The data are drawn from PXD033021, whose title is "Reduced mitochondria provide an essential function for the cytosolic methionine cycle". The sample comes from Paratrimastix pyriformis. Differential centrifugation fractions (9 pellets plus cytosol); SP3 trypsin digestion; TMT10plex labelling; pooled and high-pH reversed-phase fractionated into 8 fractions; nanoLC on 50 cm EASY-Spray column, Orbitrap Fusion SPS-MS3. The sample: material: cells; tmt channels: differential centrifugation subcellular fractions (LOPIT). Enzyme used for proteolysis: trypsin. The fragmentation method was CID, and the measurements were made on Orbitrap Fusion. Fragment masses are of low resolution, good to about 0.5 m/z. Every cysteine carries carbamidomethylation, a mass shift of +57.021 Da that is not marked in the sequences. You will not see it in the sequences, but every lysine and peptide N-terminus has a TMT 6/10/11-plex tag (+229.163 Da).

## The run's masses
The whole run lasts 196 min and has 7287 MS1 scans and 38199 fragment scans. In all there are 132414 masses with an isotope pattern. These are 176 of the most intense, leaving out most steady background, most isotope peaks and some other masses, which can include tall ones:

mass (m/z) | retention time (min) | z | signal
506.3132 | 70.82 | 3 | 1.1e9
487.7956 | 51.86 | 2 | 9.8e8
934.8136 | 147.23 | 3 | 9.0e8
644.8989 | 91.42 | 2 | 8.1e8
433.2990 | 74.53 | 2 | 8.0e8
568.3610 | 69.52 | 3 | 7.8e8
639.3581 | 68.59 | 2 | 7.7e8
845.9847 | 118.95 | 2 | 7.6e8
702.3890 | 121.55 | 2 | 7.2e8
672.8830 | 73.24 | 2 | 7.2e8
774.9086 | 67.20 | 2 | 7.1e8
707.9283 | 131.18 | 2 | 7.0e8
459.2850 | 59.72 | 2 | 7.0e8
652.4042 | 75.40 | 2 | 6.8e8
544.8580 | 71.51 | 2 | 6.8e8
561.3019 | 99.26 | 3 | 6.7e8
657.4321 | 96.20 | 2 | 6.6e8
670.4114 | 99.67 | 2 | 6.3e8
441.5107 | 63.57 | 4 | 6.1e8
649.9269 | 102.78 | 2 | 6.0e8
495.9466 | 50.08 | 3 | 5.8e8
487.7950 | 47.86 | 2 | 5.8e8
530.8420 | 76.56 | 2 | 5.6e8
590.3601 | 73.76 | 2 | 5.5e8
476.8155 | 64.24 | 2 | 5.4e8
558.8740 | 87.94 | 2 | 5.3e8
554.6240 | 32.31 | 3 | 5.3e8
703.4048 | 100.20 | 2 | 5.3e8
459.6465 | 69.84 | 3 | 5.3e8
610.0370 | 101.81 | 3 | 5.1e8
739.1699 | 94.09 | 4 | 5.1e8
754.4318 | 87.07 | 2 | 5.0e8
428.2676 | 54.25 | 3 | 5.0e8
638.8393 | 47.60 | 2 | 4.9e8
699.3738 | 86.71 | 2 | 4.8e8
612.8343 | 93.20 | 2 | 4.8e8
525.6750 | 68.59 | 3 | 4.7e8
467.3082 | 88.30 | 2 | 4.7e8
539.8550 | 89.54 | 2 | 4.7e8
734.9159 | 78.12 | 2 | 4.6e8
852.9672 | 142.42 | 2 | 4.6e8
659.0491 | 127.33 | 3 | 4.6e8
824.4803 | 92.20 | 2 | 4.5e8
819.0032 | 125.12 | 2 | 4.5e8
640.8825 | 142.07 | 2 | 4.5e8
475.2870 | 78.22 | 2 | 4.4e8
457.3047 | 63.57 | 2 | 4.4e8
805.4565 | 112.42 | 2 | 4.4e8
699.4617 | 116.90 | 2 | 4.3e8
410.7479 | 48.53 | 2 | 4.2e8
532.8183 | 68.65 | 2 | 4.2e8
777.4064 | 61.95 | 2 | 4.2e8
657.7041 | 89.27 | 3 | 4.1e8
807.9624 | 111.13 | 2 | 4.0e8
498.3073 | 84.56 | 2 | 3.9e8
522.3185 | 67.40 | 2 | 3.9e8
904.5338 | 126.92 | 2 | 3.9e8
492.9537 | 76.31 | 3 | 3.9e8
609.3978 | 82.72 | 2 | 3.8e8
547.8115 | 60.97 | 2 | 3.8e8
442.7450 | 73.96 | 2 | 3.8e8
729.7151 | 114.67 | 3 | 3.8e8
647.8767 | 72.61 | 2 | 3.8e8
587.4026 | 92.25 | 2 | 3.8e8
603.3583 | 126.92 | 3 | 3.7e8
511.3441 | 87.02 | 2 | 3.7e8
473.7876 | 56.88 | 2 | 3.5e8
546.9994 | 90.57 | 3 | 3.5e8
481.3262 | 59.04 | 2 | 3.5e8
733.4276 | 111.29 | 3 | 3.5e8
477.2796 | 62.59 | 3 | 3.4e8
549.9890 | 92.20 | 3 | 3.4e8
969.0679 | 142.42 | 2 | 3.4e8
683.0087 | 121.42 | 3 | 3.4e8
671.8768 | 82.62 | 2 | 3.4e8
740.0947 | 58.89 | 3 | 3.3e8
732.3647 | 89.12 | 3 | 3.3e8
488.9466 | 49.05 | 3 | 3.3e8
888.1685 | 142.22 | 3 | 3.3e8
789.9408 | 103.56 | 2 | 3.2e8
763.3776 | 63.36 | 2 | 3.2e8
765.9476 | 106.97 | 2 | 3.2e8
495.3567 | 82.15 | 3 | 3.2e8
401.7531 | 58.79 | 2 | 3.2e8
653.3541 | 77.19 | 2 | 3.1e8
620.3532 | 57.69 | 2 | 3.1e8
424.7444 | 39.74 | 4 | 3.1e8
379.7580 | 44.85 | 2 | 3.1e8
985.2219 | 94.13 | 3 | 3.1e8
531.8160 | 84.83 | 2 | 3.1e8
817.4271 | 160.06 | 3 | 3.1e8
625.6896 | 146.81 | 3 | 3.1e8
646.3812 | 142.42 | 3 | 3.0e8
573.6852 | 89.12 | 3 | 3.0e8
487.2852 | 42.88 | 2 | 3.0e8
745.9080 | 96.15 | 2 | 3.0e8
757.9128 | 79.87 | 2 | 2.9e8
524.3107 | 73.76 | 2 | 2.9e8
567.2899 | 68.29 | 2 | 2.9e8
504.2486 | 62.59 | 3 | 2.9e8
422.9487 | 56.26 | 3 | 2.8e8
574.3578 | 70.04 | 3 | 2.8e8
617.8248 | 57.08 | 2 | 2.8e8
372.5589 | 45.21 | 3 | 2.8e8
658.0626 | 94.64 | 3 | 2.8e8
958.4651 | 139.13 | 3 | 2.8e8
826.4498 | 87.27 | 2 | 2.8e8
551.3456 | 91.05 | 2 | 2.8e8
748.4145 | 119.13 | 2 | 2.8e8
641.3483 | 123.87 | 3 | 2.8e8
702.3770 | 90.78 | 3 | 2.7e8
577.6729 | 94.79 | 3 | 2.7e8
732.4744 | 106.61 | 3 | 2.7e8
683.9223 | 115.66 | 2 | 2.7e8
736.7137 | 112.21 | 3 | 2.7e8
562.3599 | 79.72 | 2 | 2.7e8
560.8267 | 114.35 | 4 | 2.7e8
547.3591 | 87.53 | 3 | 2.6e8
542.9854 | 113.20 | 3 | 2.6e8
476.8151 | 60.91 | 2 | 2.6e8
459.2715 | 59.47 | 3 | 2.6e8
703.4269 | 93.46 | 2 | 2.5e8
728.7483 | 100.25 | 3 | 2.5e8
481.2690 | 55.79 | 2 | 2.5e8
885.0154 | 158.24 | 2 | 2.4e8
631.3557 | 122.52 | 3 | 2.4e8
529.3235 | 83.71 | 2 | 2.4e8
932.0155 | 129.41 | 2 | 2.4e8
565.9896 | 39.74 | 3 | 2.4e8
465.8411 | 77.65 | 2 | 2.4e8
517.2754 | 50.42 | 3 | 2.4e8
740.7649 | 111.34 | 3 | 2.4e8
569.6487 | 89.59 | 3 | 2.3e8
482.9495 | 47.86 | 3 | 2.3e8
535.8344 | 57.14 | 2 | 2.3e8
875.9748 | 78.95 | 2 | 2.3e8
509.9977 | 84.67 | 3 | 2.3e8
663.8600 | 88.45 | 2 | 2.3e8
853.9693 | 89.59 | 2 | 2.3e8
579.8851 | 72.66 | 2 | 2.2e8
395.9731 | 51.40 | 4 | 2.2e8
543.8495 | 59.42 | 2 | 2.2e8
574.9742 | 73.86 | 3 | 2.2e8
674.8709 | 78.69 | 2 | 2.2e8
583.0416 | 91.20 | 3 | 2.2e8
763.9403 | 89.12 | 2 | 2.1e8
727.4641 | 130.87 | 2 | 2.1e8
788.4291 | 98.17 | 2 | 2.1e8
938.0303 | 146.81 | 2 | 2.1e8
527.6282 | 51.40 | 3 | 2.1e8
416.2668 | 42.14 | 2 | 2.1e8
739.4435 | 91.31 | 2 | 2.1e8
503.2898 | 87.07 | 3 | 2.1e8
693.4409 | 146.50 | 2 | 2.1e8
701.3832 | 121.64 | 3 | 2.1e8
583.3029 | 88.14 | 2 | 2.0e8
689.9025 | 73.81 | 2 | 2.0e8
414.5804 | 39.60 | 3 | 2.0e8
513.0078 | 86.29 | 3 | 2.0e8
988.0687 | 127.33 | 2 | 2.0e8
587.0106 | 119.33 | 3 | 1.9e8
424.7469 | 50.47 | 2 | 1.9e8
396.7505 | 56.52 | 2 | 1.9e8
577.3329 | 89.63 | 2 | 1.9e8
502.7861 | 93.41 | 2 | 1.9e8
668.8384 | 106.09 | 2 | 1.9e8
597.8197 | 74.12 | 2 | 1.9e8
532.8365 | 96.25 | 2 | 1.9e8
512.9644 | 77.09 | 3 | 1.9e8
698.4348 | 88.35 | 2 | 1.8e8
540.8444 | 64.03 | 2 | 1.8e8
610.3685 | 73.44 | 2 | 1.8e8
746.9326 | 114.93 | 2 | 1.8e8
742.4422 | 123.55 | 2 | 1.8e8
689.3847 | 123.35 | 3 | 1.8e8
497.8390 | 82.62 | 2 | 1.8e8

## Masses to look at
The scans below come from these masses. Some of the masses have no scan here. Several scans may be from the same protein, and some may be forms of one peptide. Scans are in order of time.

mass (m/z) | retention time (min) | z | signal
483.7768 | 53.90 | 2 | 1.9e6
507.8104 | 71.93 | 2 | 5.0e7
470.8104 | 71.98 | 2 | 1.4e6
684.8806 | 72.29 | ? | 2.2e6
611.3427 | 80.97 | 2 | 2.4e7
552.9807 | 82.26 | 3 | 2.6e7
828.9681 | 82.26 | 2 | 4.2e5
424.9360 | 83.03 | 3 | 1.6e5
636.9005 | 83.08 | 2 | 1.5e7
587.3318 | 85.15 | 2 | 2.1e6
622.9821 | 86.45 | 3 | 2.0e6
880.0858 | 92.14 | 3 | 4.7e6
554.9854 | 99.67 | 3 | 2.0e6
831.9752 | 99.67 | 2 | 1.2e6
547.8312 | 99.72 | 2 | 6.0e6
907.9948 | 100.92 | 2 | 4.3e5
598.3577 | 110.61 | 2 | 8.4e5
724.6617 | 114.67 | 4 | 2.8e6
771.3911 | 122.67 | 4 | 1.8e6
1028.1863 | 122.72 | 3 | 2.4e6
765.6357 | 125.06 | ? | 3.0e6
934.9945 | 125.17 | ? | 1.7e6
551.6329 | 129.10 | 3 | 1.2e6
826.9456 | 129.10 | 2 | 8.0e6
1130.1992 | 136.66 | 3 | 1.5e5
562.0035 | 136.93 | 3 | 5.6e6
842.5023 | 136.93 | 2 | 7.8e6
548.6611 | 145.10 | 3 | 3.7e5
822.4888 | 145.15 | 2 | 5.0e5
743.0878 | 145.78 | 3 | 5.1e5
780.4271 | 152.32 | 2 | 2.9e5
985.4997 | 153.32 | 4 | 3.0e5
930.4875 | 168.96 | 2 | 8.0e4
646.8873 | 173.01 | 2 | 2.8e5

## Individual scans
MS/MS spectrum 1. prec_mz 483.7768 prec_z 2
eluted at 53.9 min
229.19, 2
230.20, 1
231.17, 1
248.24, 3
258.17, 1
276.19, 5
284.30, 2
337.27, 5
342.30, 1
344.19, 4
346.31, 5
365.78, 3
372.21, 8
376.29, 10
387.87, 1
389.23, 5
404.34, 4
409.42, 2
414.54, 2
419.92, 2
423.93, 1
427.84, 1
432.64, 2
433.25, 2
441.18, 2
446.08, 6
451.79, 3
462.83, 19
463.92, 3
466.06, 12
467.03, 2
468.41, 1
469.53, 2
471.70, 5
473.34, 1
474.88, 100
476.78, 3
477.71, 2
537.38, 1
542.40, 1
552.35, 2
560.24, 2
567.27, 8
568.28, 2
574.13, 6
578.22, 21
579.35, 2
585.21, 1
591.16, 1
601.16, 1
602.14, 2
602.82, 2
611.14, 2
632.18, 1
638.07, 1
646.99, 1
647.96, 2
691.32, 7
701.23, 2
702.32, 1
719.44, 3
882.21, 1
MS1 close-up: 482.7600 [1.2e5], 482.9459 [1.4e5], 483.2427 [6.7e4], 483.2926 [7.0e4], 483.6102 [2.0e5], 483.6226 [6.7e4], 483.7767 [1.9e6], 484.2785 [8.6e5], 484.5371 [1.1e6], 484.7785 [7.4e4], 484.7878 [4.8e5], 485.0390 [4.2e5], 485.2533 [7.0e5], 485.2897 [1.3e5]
Proposed sequence: none found

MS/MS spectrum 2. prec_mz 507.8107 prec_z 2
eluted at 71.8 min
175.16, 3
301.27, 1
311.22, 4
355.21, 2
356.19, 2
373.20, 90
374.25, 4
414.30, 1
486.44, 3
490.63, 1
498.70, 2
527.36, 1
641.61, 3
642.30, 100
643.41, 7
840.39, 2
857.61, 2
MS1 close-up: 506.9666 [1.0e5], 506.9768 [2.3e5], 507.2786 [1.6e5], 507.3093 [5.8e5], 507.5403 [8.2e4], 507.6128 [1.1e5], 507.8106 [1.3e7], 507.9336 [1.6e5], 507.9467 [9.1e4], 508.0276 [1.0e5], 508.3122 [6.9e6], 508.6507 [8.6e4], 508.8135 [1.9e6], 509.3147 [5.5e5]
Proposed sequence: ALLDPTR 99%
From: Uncharacterized protein (PAPYR_2234, A0ABQ8URQ0)
Annotated peaks: 175.16 [y1]; 373.20 [y3]; 414.30 [b2]; 527.36 [b3]; 642.30 [b4]; 840.39 [b6]; 355.21 [y3-H2O]; 374.25 [y3 isotope]; 643.41 [b4 isotope]

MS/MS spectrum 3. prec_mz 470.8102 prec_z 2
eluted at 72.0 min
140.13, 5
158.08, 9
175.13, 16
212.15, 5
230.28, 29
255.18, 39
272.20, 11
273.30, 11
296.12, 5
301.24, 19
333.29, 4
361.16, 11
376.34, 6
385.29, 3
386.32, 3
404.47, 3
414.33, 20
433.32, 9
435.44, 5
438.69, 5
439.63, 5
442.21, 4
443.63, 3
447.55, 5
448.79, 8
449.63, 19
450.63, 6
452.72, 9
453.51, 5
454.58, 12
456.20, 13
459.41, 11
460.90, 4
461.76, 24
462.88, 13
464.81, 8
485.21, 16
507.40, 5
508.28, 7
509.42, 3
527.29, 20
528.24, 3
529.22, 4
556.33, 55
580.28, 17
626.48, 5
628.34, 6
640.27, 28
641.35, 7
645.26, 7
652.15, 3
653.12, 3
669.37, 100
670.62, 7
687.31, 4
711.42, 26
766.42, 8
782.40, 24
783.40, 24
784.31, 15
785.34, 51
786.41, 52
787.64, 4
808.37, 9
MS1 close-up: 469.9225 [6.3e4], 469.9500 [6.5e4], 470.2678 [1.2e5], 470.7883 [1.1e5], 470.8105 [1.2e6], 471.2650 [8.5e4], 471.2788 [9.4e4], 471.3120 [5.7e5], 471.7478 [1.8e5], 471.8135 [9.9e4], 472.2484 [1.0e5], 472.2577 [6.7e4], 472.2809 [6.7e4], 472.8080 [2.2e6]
Proposed sequence: ALAALPR 99%
From: DExH-box ATP-dependent RNA helicase DExH11 (PAPYR_3810, A0ABQ8UNQ2)
Annotated peaks: 175.13 [y1]; 272.20 [y2]; 385.29 [y3]; 456.20 [y4]; 527.29 [y5]; 640.27 [y6]; 301.24 [b1]; 414.33 [b2]; 485.21 [b3]; 556.33 [b4]; 669.37 [b5]; 766.42 [b6]; 158.08 [y1-NH3]; 273.30 [a1]; 461.76 [parent-H2O^2+]; 528.24 [y5 isotope]; 641.35 [y6 isotope]

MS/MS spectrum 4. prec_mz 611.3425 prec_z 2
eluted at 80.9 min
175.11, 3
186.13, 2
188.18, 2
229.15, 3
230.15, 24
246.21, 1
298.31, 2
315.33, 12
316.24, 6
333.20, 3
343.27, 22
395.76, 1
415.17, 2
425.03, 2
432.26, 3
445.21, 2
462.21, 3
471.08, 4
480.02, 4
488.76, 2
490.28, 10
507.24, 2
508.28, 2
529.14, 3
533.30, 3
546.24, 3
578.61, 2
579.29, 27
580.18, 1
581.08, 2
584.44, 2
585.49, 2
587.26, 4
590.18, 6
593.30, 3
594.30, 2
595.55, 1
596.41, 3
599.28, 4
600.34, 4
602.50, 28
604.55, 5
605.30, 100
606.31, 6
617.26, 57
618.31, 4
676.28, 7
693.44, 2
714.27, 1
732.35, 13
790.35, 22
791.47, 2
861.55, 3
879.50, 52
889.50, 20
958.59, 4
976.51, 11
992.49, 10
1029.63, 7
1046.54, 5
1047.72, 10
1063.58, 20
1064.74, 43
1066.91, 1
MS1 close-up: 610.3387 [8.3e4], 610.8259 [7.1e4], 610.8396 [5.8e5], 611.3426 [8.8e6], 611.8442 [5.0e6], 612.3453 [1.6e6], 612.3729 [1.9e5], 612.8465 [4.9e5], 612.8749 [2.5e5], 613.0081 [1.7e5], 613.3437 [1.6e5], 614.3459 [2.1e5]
Proposed sequence: IFDANVSAR 99%
From: Uncharacterized protein (PAPYR_2234, A0ABQ8URQ0)
Annotated peaks: 175.11 [y1]; 333.20 [y3]; 432.26 [y4]; 546.24 [y5]; 617.26 [y6]; 732.35 [y7]; 879.50 [y8]; 343.27 [b1]; 490.28 [b2]; 605.30 [b3]; 676.28 [b4]; 790.35 [b5]; 889.50 [b6]; 976.51 [b7]; 1047.72 [b8]; 229.15 [y2-NH3]; 415.17 [y4-NH3]; 599.28 [y6-H2O]; 587.26 [b3-H2O]; 958.59 [b7-H2O]; 1029.63 [b8-H2O]; 315.33 [a1]; 462.21 [a2]; 602.50 [parent-H2O^2+]; 606.31 [b3 isotope]; 618.31 [y6 isotope]; 791.47 [b5 isotope]

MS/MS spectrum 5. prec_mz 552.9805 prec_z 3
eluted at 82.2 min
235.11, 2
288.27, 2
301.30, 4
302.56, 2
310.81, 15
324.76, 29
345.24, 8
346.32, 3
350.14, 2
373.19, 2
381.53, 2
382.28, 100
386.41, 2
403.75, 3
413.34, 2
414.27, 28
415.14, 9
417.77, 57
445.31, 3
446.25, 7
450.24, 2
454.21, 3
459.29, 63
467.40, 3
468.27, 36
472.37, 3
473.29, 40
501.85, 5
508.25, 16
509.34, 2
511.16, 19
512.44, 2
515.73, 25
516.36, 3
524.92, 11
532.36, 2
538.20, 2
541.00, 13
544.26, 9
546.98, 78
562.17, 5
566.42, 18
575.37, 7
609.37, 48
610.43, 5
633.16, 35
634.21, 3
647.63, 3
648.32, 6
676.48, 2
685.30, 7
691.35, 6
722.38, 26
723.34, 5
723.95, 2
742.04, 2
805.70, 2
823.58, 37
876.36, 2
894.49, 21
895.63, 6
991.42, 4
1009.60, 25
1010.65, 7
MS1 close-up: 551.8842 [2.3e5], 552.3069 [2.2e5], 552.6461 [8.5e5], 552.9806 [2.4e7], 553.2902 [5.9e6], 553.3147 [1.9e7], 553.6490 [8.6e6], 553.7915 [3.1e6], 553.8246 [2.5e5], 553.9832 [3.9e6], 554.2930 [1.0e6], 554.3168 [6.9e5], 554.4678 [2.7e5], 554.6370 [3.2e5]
Proposed sequence: ALPHDATLTYGLR 99%
From: Uncharacterized protein (PAPYR_2234, A0ABQ8URQ0)
Annotated peaks: 288.27 [y2]; 345.24 [y3]; 508.25 [y4]; 609.37 [y5]; 722.38 [y6]; 823.58 [y7]; 894.49 [y8]; 1009.60 [y9]; 301.30 [b1]; 414.27 [b2]; 324.76 [b4^2+]; 382.28 [b5^2+]; 417.77 [b6^2+]; 468.27 [b7^2+]; 524.92 [b8^2+]; 575.37 [b9^2+]; 685.30 [b11^2+]; 742.04 [b12^2+]; 459.29 [b7-H2O^2+]; 515.73 [b8-H2O^2+]; 566.42 [b9-H2O^2+]; 546.98 [parent-H2O^3+]; 415.14 [b2 isotope]; 509.34 [y4 isotope]; 610.43 [y5 isotope]; 723.34 [y6 isotope]; 895.63 [y8 isotope]; 1010.65 [y9 isotope]

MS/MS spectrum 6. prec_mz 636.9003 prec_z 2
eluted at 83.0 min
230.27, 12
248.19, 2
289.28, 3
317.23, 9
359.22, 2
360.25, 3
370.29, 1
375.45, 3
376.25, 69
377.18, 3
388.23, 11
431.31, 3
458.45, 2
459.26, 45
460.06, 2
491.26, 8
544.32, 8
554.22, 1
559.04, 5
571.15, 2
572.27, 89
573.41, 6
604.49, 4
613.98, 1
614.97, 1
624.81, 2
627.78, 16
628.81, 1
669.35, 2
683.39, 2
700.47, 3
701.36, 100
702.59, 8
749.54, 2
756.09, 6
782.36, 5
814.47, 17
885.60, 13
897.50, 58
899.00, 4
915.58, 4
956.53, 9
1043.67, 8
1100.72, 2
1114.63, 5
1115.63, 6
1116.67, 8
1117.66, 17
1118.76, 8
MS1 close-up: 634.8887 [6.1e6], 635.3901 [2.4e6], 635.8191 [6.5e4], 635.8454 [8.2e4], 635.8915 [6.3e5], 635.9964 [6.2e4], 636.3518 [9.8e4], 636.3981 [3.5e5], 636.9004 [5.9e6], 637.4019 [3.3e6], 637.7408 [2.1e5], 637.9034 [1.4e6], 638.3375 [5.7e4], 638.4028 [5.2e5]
Proposed sequence: SAALPLDK 99%
From: phosphoglucomutase (alpha-D-glucose-1,6-bisphosphate-dependent) (PAPYR_7324, A0ABQ8UIK5)
Annotated peaks: 376.25 [y1]; 491.26 [y2]; 604.49 [y3]; 701.36 [y4]; 814.47 [y5]; 885.60 [y6]; 956.53 [y7]; 317.23 [b1]; 388.23 [b2]; 459.26 [b3]; 572.27 [b4]; 669.35 [b5]; 782.36 [b6]; 897.50 [b7]; 359.22 [y1-NH3]; 683.39 [y4-H2O]; 289.28 [a1]; 360.25 [a2]; 431.31 [a3]; 544.32 [a4]; 627.78 [parent-H2O^2+]; 377.18 [y1 isotope]; 460.06 [b3 isotope]; 573.41 [b4 isotope]

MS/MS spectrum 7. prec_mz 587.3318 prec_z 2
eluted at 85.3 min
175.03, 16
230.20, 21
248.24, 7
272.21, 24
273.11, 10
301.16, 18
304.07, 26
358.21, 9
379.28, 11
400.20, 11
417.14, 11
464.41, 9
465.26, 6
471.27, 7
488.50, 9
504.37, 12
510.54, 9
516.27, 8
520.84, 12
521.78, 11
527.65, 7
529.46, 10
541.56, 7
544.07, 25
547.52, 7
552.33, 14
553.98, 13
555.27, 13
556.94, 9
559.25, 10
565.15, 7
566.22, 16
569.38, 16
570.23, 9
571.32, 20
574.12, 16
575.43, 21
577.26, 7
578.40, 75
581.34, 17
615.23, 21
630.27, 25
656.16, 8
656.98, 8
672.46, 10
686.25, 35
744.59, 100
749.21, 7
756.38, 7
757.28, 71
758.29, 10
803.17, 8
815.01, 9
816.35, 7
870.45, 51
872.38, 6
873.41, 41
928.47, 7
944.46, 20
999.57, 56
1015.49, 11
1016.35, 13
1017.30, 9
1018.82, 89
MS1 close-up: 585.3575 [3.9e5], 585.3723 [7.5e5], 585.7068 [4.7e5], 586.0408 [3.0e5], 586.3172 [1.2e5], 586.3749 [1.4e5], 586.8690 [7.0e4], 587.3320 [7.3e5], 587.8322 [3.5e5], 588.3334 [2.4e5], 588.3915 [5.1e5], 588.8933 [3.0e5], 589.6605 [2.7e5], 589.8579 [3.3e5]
Proposed sequence: GQRDALER 45%
From: Uncharacterized protein (PAPYR_7022, A0ABQ8UE51), if the peptide is right
Annotated peaks: 175.03 [y1]; 304.07 [y2]; 417.14 [y3]; 571.32 [b3]; 686.25 [b4]; 757.28 [b5]; 379.28 [b5^2+]; 870.45 [b6]; 999.57 [b7]; 471.27 [y4-NH3]; 578.40 [parent-H2O^2+]; 758.29 [b5 isotope]

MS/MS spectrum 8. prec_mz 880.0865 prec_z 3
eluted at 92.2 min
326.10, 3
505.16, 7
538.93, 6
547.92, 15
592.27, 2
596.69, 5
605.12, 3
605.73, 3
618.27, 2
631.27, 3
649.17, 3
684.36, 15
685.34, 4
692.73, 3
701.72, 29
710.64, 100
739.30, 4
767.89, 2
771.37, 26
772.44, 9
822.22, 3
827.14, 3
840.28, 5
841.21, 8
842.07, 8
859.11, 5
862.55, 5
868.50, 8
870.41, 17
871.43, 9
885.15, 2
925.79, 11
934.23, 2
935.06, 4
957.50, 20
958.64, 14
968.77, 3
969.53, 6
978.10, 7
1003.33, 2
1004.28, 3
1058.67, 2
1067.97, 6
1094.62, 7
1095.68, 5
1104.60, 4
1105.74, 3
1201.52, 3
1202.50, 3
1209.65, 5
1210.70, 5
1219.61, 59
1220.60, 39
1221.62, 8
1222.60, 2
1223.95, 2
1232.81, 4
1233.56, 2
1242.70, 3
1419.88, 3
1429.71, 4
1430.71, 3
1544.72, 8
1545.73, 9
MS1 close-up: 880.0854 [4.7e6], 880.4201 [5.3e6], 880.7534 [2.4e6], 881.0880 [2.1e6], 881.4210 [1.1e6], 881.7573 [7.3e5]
Proposed sequence: CDSFTYTDPIDHSVSPNQGIR 99%
From: phosphoglucomutase (alpha-D-glucose-1,6-bisphosphate-dependent) (PAPYR_7324, A0ABQ8UIK5)
Annotated peaks: 684.36 [y6]; 771.37 [y7]; 870.41 [y8]; 957.50 [y9]; 1094.62 [y10]; 547.92 [y10^2+]; 1209.65 [y11]; 1419.88 [y13]; 710.64 [y13^2+]; 767.89 [y14^2+]; 505.16 [b2]; 592.27 [b3]; 739.30 [b4]; 840.28 [b5]; 1003.33 [b6]; 1104.60 [b7]; 1219.61 [b8]; 1429.71 [b10]; 1544.72 [b11]; 885.15 [b13^2+]; 978.10 [b15^2+]; 1232.81 [b20^2+]; 1201.52 [b8-H2O]; 701.72 [y13-H2O^2+ or y13-NH3^2+]; 685.34 [y6 isotope]; 772.44 [y7 isotope]; 871.43 [y8 isotope]; 958.64 [y9 isotope]; 1095.68 [y10 isotope]; 1105.74 [b7 isotope]; 1210.70 [y11 isotope]; 1220.60 [b8 isotope]; 1430.71 [b10 isotope]; 1545.73 [b11 isotope]

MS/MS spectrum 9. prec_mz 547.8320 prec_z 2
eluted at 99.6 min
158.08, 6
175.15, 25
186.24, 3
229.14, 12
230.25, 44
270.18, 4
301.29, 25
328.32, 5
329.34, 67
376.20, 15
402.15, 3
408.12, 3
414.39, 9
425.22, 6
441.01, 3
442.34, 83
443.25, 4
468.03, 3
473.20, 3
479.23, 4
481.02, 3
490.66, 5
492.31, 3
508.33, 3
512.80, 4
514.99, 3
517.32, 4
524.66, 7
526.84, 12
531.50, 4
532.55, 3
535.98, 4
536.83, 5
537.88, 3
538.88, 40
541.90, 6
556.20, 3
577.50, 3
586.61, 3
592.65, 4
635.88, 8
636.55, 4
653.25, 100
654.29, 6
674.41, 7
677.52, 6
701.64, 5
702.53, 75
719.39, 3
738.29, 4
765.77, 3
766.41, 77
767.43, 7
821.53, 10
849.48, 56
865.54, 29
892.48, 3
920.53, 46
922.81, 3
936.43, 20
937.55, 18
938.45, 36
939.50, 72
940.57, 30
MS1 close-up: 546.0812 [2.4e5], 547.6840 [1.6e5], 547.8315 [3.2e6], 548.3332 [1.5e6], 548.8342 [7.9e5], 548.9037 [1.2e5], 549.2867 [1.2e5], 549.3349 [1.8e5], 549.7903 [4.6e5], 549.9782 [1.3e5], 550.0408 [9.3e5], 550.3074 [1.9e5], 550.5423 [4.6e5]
Proposed sequence: VIPYFAR 99%
From: phosphoglucomutase (alpha-D-glucose-1,6-bisphosphate-dependent) (PAPYR_7324, A0ABQ8UIK5)
Annotated peaks: 175.15 [y1]; 556.20 [y4]; 653.25 [y5]; 766.41 [y6]; 329.34 [b1]; 442.34 [b2]; 702.53 [b4]; 849.48 [b5]; 920.53 [b6]; 158.08 [y1-NH3]; 229.14 [y2-NH3]; 376.20 [y3-NH3]; 301.29 [a1]; 414.39 [a2]; 674.41 [a4]; 821.53 [a5]; 538.88 [parent-H2O^2+]; 443.25 [b2 isotope]; 654.29 [y5 isotope]; 767.43 [y6 isotope]

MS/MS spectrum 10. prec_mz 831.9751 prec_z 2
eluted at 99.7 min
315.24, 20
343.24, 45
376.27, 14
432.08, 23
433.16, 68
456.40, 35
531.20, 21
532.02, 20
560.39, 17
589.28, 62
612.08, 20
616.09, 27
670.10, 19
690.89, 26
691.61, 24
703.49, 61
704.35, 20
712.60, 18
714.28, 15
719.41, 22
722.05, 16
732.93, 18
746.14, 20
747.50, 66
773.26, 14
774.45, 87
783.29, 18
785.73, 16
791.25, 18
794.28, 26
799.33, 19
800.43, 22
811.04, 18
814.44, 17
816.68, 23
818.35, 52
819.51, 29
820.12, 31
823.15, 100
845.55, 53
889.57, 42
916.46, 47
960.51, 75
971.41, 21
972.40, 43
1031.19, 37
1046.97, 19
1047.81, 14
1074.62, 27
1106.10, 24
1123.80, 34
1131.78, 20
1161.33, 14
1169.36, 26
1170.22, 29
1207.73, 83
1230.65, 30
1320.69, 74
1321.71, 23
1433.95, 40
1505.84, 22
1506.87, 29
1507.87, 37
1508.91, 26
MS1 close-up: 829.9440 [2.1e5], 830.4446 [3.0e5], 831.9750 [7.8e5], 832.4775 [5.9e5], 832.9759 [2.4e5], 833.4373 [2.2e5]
Proposed sequence: IICMAAANGVGK 99%
From: phosphoglucomutase (alpha-D-glucose-1,6-bisphosphate-dependent) (PAPYR_7324, A0ABQ8UIK5)
Annotated peaks: 376.27 [y1]; 433.16 [y2]; 589.28 [y4]; 703.49 [y5]; 774.45 [y6]; 845.55 [y7]; 916.46 [y8]; 1207.73 [y10]; 1320.69 [y11]; 343.24 [b1]; 456.40 [b2]; 747.50 [b4]; 818.35 [b5]; 889.57 [b6]; 960.51 [b7]; 1074.62 [b8]; 1131.78 [b9]; 1230.65 [b10]; 800.43 [b5-H2O]; 315.24 [a1]; 719.41 [a4]; 823.15 [parent-H2O^2+]; 704.35 [y5 isotope]; 819.51 [b5 isotope]; 1321.71 [y11 isotope]

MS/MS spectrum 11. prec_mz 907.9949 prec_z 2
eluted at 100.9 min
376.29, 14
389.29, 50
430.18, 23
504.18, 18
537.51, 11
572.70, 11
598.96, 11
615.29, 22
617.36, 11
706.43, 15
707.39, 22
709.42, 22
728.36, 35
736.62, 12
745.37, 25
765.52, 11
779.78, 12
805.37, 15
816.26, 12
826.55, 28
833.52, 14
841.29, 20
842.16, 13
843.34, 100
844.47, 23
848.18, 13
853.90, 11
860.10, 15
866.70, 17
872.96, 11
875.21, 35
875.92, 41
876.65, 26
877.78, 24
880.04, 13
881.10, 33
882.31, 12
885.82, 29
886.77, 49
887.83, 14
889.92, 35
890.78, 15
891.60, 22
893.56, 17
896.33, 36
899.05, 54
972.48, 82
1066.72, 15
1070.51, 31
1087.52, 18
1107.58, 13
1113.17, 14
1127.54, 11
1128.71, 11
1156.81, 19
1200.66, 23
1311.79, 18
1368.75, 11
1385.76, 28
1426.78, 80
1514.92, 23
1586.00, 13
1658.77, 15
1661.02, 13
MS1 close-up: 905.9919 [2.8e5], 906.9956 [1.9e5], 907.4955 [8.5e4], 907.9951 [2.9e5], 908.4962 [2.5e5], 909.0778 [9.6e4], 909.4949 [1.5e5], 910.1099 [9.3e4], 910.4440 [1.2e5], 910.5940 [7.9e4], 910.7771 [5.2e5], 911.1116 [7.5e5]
Proposed sequence: AEGQLDQVQIDLTR 99%
From: Uncharacterized protein (PAPYR_7022, A0ABQ8UE51)
Annotated peaks: 389.29 [y3]; 504.18 [y4]; 617.36 [y5]; 745.37 [y6]; 844.47 [y7]; 972.48 [y8]; 1087.52 [y9]; 1200.66 [y10]; 1385.76 [y12]; 430.18 [b2]; 615.29 [b4]; 728.36 [b5]; 843.34 [b6]; 1070.51 [b8]; 1426.78 [b11]; 899.05 [parent-H2O^2+]

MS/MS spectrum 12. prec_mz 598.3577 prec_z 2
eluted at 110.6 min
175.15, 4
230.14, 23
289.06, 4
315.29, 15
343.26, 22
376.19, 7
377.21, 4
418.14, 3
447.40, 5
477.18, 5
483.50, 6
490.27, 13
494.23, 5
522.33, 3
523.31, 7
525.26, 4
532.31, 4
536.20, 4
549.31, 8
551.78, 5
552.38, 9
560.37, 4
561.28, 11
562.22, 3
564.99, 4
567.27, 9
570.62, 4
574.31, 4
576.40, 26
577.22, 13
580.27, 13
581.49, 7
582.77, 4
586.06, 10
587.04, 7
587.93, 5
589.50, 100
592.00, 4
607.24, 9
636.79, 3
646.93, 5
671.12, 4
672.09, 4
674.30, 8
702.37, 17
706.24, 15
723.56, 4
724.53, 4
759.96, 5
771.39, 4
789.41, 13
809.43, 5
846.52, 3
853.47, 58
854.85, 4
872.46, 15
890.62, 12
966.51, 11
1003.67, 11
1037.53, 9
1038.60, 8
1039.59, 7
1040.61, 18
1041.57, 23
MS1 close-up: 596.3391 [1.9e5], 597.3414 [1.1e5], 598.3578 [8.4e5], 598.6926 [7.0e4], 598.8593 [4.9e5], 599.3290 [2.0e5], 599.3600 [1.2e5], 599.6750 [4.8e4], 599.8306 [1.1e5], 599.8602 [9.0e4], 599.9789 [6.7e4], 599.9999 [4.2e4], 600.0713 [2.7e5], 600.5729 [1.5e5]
Proposed sequence: IFVISTMR 99%
From: DExH-box ATP-dependent RNA helicase DExH11 (PAPYR_3810, A0ABQ8UNQ2)
Annotated peaks: 175.15 [y1]; 494.23 [y4]; 607.24 [y5]; 706.24 [y6]; 853.47 [y7]; 343.26 [b1]; 490.27 [b2]; 702.37 [b4]; 789.41 [b5]; 890.62 [b6]; 289.06 [y2-NH3]; 477.18 [y4-NH3]; 771.39 [b5-H2O]; 872.46 [b6-H2O]; 1003.67 [b7-H2O]; 315.29 [a1]; 561.28 [a3]; 589.50 [parent-H2O^2+]

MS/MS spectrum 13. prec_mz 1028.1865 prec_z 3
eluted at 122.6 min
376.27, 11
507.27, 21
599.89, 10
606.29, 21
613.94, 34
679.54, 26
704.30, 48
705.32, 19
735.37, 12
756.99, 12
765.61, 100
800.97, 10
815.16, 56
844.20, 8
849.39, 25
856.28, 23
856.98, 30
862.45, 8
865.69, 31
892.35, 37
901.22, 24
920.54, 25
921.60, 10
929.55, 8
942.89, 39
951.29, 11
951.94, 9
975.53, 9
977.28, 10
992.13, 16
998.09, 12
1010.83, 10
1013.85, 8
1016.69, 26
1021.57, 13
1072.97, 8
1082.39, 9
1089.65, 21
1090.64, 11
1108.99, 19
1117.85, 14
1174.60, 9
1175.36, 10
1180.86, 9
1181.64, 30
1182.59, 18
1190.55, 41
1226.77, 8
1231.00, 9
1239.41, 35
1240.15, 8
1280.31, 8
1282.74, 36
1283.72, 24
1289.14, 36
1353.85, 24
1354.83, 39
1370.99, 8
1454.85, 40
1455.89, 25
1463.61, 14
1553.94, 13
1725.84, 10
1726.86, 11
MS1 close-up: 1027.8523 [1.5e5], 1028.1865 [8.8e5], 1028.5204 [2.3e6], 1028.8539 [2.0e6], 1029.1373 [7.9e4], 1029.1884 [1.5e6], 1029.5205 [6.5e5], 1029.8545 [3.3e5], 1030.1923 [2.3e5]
Proposed sequence: IFVDGTLNHMGDVTATCTANEVMK 99%
From: Uncharacterized protein (PAPYR_2234, A0ABQ8URQ0)
Annotated peaks: 376.27 [y1]; 507.27 [y2]; 606.29 [y3]; 735.37 [y4]; 849.39 [y5]; 920.54 [y6]; 1021.57 [y7]; 1181.64 [y8]; 1282.74 [y9]; 1353.85 [y10]; 1454.85 [y11]; 1553.94 [y12]; 1725.84 [y14]; 1190.55 [y20^2+]; 1370.99 [y23^2+]; 704.30 [b4]; 862.45 [b6]; 975.53 [b7]; 1089.65 [b8]; 1226.77 [b9]; 613.94 [b9^2+]; 679.54 [b10^2+]; 765.61 [b12^2+]; 815.16 [b13^2+]; 865.69 [b14^2+]; 901.22 [b15^2+]; 951.94 [b16^2+]; 1082.39 [b18^2+]; 1117.85 [b19^2+]; 1174.60 [b20^2+]; 1239.41 [b21^2+]; 705.32 [b4 isotope]; 921.60 [y6 isotope]; 1090.64 [b8 isotope]; 1182.59 [y8 isotope]; 1283.72 [y9 isotope]; 1455.89 [y11 isotope]; 1726.86 [y14 isotope]

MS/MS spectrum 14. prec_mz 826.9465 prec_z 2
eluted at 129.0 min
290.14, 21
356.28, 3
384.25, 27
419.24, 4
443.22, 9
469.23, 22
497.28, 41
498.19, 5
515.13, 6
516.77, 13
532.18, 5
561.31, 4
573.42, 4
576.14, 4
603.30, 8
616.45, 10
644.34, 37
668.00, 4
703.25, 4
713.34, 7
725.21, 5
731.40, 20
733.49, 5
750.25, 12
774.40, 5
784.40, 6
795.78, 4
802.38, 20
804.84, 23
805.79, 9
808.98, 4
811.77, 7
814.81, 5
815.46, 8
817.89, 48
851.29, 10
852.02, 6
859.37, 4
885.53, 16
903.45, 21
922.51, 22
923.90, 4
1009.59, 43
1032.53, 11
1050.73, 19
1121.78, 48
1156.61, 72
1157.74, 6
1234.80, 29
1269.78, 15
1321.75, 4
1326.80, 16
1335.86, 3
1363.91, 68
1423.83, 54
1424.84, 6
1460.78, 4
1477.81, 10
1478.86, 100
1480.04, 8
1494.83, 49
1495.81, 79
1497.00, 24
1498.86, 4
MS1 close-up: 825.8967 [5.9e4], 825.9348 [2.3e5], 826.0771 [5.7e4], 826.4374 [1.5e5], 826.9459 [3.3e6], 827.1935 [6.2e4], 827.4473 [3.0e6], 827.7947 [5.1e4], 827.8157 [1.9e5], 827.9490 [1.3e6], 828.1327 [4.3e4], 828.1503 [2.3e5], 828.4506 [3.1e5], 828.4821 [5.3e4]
Proposed sequence: PGLFSATFALEDR 99%
From: Uncharacterized protein (PAPYR_2234, A0ABQ8URQ0)
Annotated peaks: 290.14 [y2]; 419.24 [y3]; 532.18 [y4]; 603.30 [y5]; 750.25 [y6]; 851.29 [y7]; 922.51 [y8]; 1009.59 [y9]; 1156.61 [y10]; 1269.78 [y11]; 1326.80 [y12]; 384.25 [b2]; 497.28 [b3]; 644.34 [b4]; 731.40 [b5]; 802.38 [b6]; 903.45 [b7]; 1050.73 [b8]; 1121.78 [b9]; 1234.80 [b10]; 1363.91 [b11]; 1478.86 [b12]; 733.49 [y6-NH3]; 713.34 [b5-H2O]; 784.40 [b6-H2O]; 885.53 [b7-H2O]; 1032.53 [b8-H2O]; 1460.78 [b12-H2O]; 356.28 [a2]; 469.23 [a3]; 616.45 [a4]; 1335.86 [a11]; 817.89 [parent-H2O^2+]; 498.19 [b3 isotope]; 1157.74 [y10 isotope]; 1480.04 [b12 isotope]

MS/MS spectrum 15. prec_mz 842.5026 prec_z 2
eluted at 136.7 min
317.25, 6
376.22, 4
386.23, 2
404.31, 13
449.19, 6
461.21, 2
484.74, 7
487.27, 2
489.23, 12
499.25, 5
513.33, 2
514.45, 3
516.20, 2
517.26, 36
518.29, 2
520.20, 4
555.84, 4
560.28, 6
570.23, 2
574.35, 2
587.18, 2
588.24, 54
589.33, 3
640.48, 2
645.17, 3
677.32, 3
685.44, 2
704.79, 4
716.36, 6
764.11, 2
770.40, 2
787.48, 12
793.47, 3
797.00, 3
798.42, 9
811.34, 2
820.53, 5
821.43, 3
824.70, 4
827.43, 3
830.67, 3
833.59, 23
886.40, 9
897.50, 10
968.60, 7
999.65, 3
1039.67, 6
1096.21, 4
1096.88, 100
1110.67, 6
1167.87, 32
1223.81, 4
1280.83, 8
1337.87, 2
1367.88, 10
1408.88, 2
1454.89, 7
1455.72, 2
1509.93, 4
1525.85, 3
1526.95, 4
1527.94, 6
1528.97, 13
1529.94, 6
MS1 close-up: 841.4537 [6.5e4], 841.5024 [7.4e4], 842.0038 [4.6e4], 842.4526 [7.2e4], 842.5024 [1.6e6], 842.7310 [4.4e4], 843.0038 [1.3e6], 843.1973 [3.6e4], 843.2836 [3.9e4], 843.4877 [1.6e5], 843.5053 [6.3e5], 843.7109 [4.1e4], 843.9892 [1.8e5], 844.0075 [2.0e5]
Proposed sequence: SSLAPIVAAALNATR 99%
From: phosphoglucomutase (alpha-D-glucose-1,6-bisphosphate-dependent) (PAPYR_7324, A0ABQ8UIK5)
Annotated peaks: 461.21 [y4]; 574.35 [y5]; 716.36 [y7]; 787.48 [y8]; 886.40 [y9]; 999.65 [y10]; 1096.88 [y11]; 1167.87 [y12]; 1280.83 [y13]; 1367.88 [y14]; 317.25 [b1]; 404.31 [b2]; 517.26 [b3]; 588.24 [b4]; 685.44 [b5]; 798.42 [b6]; 897.50 [b7]; 968.60 [b8]; 1039.67 [b9]; 1110.67 [b10]; 1223.81 [b11]; 1337.87 [b12]; 1408.88 [b13]; 1509.93 [b14]; 386.23 [b2-H2O]; 499.25 [b3-H2O]; 376.22 [a2]; 489.23 [a3]; 560.28 [a4]; 833.59 [parent-H2O^2+]; 518.29 [b3 isotope]; 589.33 [b4 isotope]

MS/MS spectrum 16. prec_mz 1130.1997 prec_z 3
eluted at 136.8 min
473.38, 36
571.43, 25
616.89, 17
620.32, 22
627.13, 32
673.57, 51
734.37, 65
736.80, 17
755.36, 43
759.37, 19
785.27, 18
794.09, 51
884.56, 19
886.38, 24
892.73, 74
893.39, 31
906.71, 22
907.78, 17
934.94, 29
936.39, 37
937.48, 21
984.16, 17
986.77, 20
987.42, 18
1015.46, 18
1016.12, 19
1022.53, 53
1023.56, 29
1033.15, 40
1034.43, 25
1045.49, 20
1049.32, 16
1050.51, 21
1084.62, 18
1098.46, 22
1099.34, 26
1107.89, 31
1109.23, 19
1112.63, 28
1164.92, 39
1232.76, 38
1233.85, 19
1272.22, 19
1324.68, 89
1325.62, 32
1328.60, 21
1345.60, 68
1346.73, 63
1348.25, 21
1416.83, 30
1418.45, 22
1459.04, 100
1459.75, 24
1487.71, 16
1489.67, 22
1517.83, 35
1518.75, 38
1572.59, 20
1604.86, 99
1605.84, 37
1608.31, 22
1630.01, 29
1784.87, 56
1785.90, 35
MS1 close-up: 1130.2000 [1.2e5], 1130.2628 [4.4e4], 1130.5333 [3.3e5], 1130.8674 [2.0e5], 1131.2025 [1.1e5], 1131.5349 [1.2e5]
Proposed sequence: LGQVQMECGIATSPEAYCDDSLNFNLAR 99%
From: DExH-box ATP-dependent RNA helicase DExH11 (PAPYR_3810, A0ABQ8UNQ2)
Annotated peaks: 473.38 [y4]; 620.32 [y5]; 734.37 [y6]; 1164.92 [y10]; 1324.68 [y11]; 1487.71 [y12]; 1784.87 [y15]; 892.73 [y15^2+]; 936.39 [y16^2+]; 1022.53 [y18^2+]; 1107.89 [y20^2+]; 755.36 [b5]; 886.38 [b6]; 1015.46 [b7]; 1232.76 [b9]; 616.89 [b9^2+]; 1345.60 [b10]; 1416.83 [b11]; 1517.83 [b12]; 1604.86 [b13]; 1033.15 [b17^2+]; 1459.04 [b24^2+]; 1572.59 [b26^2+]; 1328.60 [b22^2+ or b10-NH3]; 1233.85 [b9 isotope]; 1325.62 [y11 isotope]; 1346.73 [b10 isotope]; 1518.75 [b12 isotope]; 1605.84 [b13 isotope]; 1785.90 [y15 isotope]

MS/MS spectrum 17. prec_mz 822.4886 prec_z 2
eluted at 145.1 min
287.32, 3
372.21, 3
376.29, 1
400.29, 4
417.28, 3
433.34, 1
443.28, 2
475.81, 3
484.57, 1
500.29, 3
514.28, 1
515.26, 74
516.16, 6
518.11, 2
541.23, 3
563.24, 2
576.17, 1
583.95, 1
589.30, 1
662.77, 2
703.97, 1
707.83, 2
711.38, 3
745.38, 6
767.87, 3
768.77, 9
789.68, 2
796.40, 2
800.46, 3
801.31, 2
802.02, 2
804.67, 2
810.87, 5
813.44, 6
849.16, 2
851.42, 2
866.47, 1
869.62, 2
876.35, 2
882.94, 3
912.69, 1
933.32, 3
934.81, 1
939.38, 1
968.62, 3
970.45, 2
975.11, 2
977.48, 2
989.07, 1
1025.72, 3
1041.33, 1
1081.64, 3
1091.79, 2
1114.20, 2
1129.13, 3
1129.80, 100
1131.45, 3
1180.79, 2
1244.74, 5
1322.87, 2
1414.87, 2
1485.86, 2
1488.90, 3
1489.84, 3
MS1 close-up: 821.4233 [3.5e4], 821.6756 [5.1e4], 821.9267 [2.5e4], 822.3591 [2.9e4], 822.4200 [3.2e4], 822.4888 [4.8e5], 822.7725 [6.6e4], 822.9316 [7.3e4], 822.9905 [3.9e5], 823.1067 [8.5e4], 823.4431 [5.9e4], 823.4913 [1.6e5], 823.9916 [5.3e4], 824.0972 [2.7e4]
Proposed sequence: GLDPVGTVIVAAFR 99%
From: DExH-box ATP-dependent RNA helicase DExH11 (PAPYR_3810, A0ABQ8UNQ2)
Annotated peaks: 1129.80 [y11]; 1244.74 [y12]; 287.32 [b1]; 400.29 [b2]; 515.26 [b3]; 711.38 [b5]; 768.77 [b6]; 869.62 [b7]; 968.62 [b8]; 1081.64 [b9]; 1180.79 [b10]; 1322.87 [b12]; 851.42 [b7-H2O]; 372.21 [a2]; 813.44 [parent-H2O^2+]; 516.16 [b3 isotope]

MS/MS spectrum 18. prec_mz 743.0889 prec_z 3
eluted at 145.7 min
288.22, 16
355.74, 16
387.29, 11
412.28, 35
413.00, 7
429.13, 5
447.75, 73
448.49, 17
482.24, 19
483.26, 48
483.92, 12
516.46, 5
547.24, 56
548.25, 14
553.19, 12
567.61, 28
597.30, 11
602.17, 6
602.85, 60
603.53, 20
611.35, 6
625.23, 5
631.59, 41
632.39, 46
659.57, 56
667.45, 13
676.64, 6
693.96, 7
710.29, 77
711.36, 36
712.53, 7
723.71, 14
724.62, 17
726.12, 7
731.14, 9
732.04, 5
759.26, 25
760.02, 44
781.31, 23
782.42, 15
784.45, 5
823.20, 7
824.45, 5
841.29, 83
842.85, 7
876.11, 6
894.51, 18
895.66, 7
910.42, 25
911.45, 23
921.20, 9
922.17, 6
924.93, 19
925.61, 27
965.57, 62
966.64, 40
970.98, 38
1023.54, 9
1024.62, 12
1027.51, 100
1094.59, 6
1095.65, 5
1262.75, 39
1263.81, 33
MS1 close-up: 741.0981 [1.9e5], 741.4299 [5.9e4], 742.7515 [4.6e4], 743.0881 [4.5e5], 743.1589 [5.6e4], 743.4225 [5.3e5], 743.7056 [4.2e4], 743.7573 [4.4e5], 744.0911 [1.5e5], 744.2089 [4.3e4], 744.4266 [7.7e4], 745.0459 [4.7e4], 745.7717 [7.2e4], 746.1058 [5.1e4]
Proposed sequence: GAAPALLAAPAALEAYCVIR 99%
From: DExH-box ATP-dependent RNA helicase DExH11 (PAPYR_3810, A0ABQ8UNQ2)
Annotated peaks: 288.22 [y2]; 387.29 [y3]; 547.24 [y4]; 710.29 [y5]; 781.31 [y6]; 910.42 [y7]; 1023.54 [y8]; 1094.59 [y9]; 1262.75 [y11]; 631.59 [y11^2+]; 667.45 [y12^2+]; 429.13 [b3]; 597.30 [b5]; 894.51 [b8]; 965.57 [b9]; 567.61 [b11^2+]; 602.85 [b12^2+]; 659.57 [b13^2+]; 723.71 [b14^2+]; 841.29 [b16^2+]; 921.20 [b17^2+]; 1027.51 [b19^2+]; 693.96 [y13-H2O^2+]; 355.74 [y5^2+ or b6^2+]; 759.26 [y14^2+ or b15^2+]; 970.98 [y19^2+ or b18^2+]; 548.25 [y4 isotope]; 711.36 [y5 isotope]; 782.42 [y6 isotope]; 895.66 [b8 isotope]; 966.64 [b9 isotope]; 1263.81 [y11 isotope]

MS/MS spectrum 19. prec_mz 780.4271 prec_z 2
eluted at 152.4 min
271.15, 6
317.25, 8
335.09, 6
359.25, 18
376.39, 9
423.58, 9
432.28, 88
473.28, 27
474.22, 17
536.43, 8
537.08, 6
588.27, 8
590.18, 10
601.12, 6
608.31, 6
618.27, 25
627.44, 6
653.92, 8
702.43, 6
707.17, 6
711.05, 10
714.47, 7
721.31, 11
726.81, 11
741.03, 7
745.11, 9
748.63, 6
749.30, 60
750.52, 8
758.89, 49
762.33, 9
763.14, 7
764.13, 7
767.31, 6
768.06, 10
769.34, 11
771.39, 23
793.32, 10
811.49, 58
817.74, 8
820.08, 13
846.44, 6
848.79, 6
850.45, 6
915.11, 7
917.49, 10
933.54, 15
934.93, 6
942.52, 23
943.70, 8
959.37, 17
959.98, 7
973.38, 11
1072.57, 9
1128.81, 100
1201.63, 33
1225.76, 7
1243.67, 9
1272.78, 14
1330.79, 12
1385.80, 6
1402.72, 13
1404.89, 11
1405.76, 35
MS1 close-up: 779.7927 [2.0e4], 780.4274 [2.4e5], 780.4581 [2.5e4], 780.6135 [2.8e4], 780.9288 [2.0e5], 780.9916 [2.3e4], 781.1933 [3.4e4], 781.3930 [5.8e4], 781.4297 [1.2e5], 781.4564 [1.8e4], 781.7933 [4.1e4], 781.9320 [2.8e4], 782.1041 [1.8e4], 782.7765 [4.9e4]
Proposed sequence: SDWMPLLEALR 99%
From: DExH-box ATP-dependent RNA helicase DExH11 (PAPYR_3810, A0ABQ8UNQ2)
Annotated peaks: 359.25 [y3]; 714.47 [y6]; 811.49 [y7]; 942.52 [y8]; 1128.81 [y9]; 1243.67 [y10]; 317.25 [b1]; 432.28 [b2]; 618.27 [b3]; 749.30 [b4]; 846.44 [b5]; 959.37 [b6]; 1072.57 [b7]; 1201.63 [b8]; 1272.78 [b9]; 1385.80 [b10]; 271.15 [y2-NH3]; 1225.76 [y10-H2O]; 590.18 [a3]; 721.31 [a4]; 771.39 [parent-H2O^2+]; 943.70 [y8 isotope]

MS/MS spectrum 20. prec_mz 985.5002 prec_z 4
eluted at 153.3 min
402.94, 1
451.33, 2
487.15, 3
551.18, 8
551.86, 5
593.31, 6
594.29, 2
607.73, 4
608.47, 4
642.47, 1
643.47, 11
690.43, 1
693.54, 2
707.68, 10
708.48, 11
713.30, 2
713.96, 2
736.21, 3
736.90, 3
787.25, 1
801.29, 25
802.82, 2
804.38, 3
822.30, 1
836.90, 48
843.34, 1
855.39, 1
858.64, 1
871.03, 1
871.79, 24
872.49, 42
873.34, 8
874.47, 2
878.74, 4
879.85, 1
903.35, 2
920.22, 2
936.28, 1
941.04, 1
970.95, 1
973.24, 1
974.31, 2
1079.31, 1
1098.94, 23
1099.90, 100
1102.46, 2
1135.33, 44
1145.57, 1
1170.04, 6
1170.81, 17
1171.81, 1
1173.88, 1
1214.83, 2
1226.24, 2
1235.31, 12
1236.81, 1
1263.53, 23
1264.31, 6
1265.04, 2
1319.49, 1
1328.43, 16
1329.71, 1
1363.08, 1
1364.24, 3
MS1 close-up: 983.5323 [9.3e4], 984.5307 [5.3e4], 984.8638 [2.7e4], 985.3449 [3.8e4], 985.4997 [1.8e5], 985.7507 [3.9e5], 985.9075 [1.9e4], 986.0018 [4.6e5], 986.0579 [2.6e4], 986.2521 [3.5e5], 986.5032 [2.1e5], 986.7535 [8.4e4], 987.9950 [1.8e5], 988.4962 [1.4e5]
Proposed sequence: HLLPNPAELAEGEAAPMPLFVADHAFEFGTQYAR 99%
From: Uncharacterized protein (PAPYR_2234, A0ABQ8URQ0)
Annotated peaks: 1098.94 [y19^2+]; 1170.04 [y21^2+]; 1263.53 [y23^2+]; 593.31 [b3]; 804.38 [b5]; 607.73 [b9^2+]; 643.47 [b10^2+]; 707.68 [b11^2+]; 801.29 [b13^2+]; 836.90 [b14^2+]; 871.79 [b15^2+]; 594.29 [b3 isotope]

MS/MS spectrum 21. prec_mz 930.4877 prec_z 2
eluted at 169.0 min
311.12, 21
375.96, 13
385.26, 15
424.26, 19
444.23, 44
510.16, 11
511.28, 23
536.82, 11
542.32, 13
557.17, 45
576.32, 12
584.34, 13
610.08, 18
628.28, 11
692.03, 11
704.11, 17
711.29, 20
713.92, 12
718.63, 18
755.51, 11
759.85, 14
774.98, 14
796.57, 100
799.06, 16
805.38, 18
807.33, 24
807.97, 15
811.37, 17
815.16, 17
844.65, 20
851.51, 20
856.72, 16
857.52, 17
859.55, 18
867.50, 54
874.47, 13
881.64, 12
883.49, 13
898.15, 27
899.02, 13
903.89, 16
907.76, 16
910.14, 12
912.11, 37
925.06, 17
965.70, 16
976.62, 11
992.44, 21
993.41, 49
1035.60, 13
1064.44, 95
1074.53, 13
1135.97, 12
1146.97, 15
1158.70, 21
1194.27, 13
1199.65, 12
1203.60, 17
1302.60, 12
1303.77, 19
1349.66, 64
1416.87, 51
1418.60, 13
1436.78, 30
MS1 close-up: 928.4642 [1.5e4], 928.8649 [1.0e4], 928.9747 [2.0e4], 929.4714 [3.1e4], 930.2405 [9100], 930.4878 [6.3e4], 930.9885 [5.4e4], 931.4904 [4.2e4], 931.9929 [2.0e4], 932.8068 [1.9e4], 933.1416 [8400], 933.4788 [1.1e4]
Proposed sequence: unassigned

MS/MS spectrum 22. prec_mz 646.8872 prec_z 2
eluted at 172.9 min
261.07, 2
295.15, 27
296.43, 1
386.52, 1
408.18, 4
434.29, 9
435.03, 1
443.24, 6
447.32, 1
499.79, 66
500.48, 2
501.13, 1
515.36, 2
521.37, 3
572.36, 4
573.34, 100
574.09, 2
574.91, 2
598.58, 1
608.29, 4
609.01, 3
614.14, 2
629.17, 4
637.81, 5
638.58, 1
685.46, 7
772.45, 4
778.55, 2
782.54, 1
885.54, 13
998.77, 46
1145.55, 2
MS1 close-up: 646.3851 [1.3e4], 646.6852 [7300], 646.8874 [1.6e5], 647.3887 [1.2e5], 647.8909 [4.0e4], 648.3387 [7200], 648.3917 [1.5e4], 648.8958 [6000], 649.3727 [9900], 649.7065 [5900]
Proposed sequence: ATIGLSLLFE 99%
From: Uncharacterized protein (PAPYR_2234, A0ABQ8URQ0)
Annotated peaks: 295.15 [y2]; 408.18 [y3]; 521.37 [y4]; 608.29 [y5]; 515.36 [b3]; 572.36 [b4]; 685.46 [b5]; 772.45 [b6]; 885.54 [b7]; 998.77 [b8]; 637.81 [parent-H2O^2+]

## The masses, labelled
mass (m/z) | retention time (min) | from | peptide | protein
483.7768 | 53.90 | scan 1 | unknown | -
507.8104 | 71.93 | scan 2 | ALLDPTR | Uncharacterized protein (A0ABQ8URQ0)
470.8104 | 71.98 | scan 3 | ALAALPR | DExH-box ATP-dependent RNA helicase DExH11 (A0ABQ8UNQ2)
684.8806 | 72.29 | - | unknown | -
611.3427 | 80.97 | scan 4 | IFDANVSAR | Uncharacterized protein (A0ABQ8URQ0)
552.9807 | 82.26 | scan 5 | ALPHDATLTYGLR | Uncharacterized protein (A0ABQ8URQ0)
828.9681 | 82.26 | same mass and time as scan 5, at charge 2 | ALPHDATLTYGLR | Uncharacterized protein (A0ABQ8URQ0)
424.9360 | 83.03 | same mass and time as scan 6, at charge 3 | SAALPLDK | phosphoglucomutase (alpha-D-glucose-1,6-bisphosphate-dependent) (A0ABQ8UIK5)
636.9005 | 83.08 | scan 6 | SAALPLDK | phosphoglucomutase (alpha-D-glucose-1,6-bisphosphate-dependent) (A0ABQ8UIK5)
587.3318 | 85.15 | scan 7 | GQRDALER (only a guess) | Uncharacterized protein (A0ABQ8UE51), if the peptide is right
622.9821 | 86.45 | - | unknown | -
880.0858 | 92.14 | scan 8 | CDSFTYTDPIDHSVSPNQGIR | phosphoglucomutase (alpha-D-glucose-1,6-bisphosphate-dependent) (A0ABQ8UIK5)
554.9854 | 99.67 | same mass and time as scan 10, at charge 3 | IICMAAANGVGK | phosphoglucomutase (alpha-D-glucose-1,6-bisphosphate-dependent) (A0ABQ8UIK5)
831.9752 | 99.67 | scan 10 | IICMAAANGVGK | phosphoglucomutase (alpha-D-glucose-1,6-bisphosphate-dependent) (A0ABQ8UIK5)
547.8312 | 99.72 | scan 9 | VIPYFAR | phosphoglucomutase (alpha-D-glucose-1,6-bisphosphate-dependent) (A0ABQ8UIK5)
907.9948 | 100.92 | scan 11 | AEGQLDQVQIDLTR | Uncharacterized protein (A0ABQ8UE51)
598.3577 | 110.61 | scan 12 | IFVISTMR | DExH-box ATP-dependent RNA helicase DExH11 (A0ABQ8UNQ2)
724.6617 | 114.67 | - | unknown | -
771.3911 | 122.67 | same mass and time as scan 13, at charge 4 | IFVDGTLNHMGDVTATCTANEVMK | Uncharacterized protein (A0ABQ8URQ0)
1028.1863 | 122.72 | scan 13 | IFVDGTLNHMGDVTATCTANEVMK | Uncharacterized protein (A0ABQ8URQ0)
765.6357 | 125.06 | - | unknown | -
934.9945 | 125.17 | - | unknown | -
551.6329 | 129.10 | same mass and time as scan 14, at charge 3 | PGLFSATFALEDR | Uncharacterized protein (A0ABQ8URQ0)
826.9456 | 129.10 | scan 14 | PGLFSATFALEDR | Uncharacterized protein (A0ABQ8URQ0)
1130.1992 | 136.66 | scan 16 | LGQVQMECGIATSPEAYCDDSLNFNLAR | DExH-box ATP-dependent RNA helicase DExH11 (A0ABQ8UNQ2)
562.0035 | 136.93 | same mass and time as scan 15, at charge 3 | SSLAPIVAAALNATR | phosphoglucomutase (alpha-D-glucose-1,6-bisphosphate-dependent) (A0ABQ8UIK5)
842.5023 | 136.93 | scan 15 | SSLAPIVAAALNATR | phosphoglucomutase (alpha-D-glucose-1,6-bisphosphate-dependent) (A0ABQ8UIK5)
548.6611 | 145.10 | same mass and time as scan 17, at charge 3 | GLDPVGTVIVAAFR | DExH-box ATP-dependent RNA helicase DExH11 (A0ABQ8UNQ2)
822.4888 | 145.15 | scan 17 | GLDPVGTVIVAAFR | DExH-box ATP-dependent RNA helicase DExH11 (A0ABQ8UNQ2)
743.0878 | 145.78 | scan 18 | GAAPALLAAPAALEAYCVIR | DExH-box ATP-dependent RNA helicase DExH11 (A0ABQ8UNQ2)
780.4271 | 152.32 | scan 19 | SDWMPLLEALR | DExH-box ATP-dependent RNA helicase DExH11 (A0ABQ8UNQ2)
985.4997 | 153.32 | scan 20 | HLLPNPAELAEGEAAPMPLFVADHAFEFGTQYAR | Uncharacterized protein (A0ABQ8URQ0)
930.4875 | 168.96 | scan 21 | unknown | -
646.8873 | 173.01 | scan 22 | ATIGLSLLFE | Uncharacterized protein (A0ABQ8URQ0)

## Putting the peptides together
- Scans 2, 4, 5, 13, 14, 20 and 22: 7 peptides of Uncharacterized protein (PAPYR_2234, A0ABQ8URQ0). These scans cover residues 48-56, 64-87, 93-99, 170-182, 195-207, 211-244 and 307-316 of its 316 residues.
- Scans 3, 12, 16, 17, 18 and 19: 6 peptides of DExH-box ATP-dependent RNA helicase DExH11 (PAPYR_3810, A0ABQ8UNQ2). These scans cover residues 601-608, 706-716, 855-868, 929-935, 1035-1054 and 1410-1437 of its 1512 residues.
- Scans 6, 8, 9, 10 and 15: 5 peptides of phosphoglucomutase (alpha-D-glucose-1,6-bisphosphate-dependent) (PAPYR_7324, A0ABQ8UIK5). These scans cover residues 72-83, 313-319, 401-408, 472-492 and 535-549 of its 563 residues.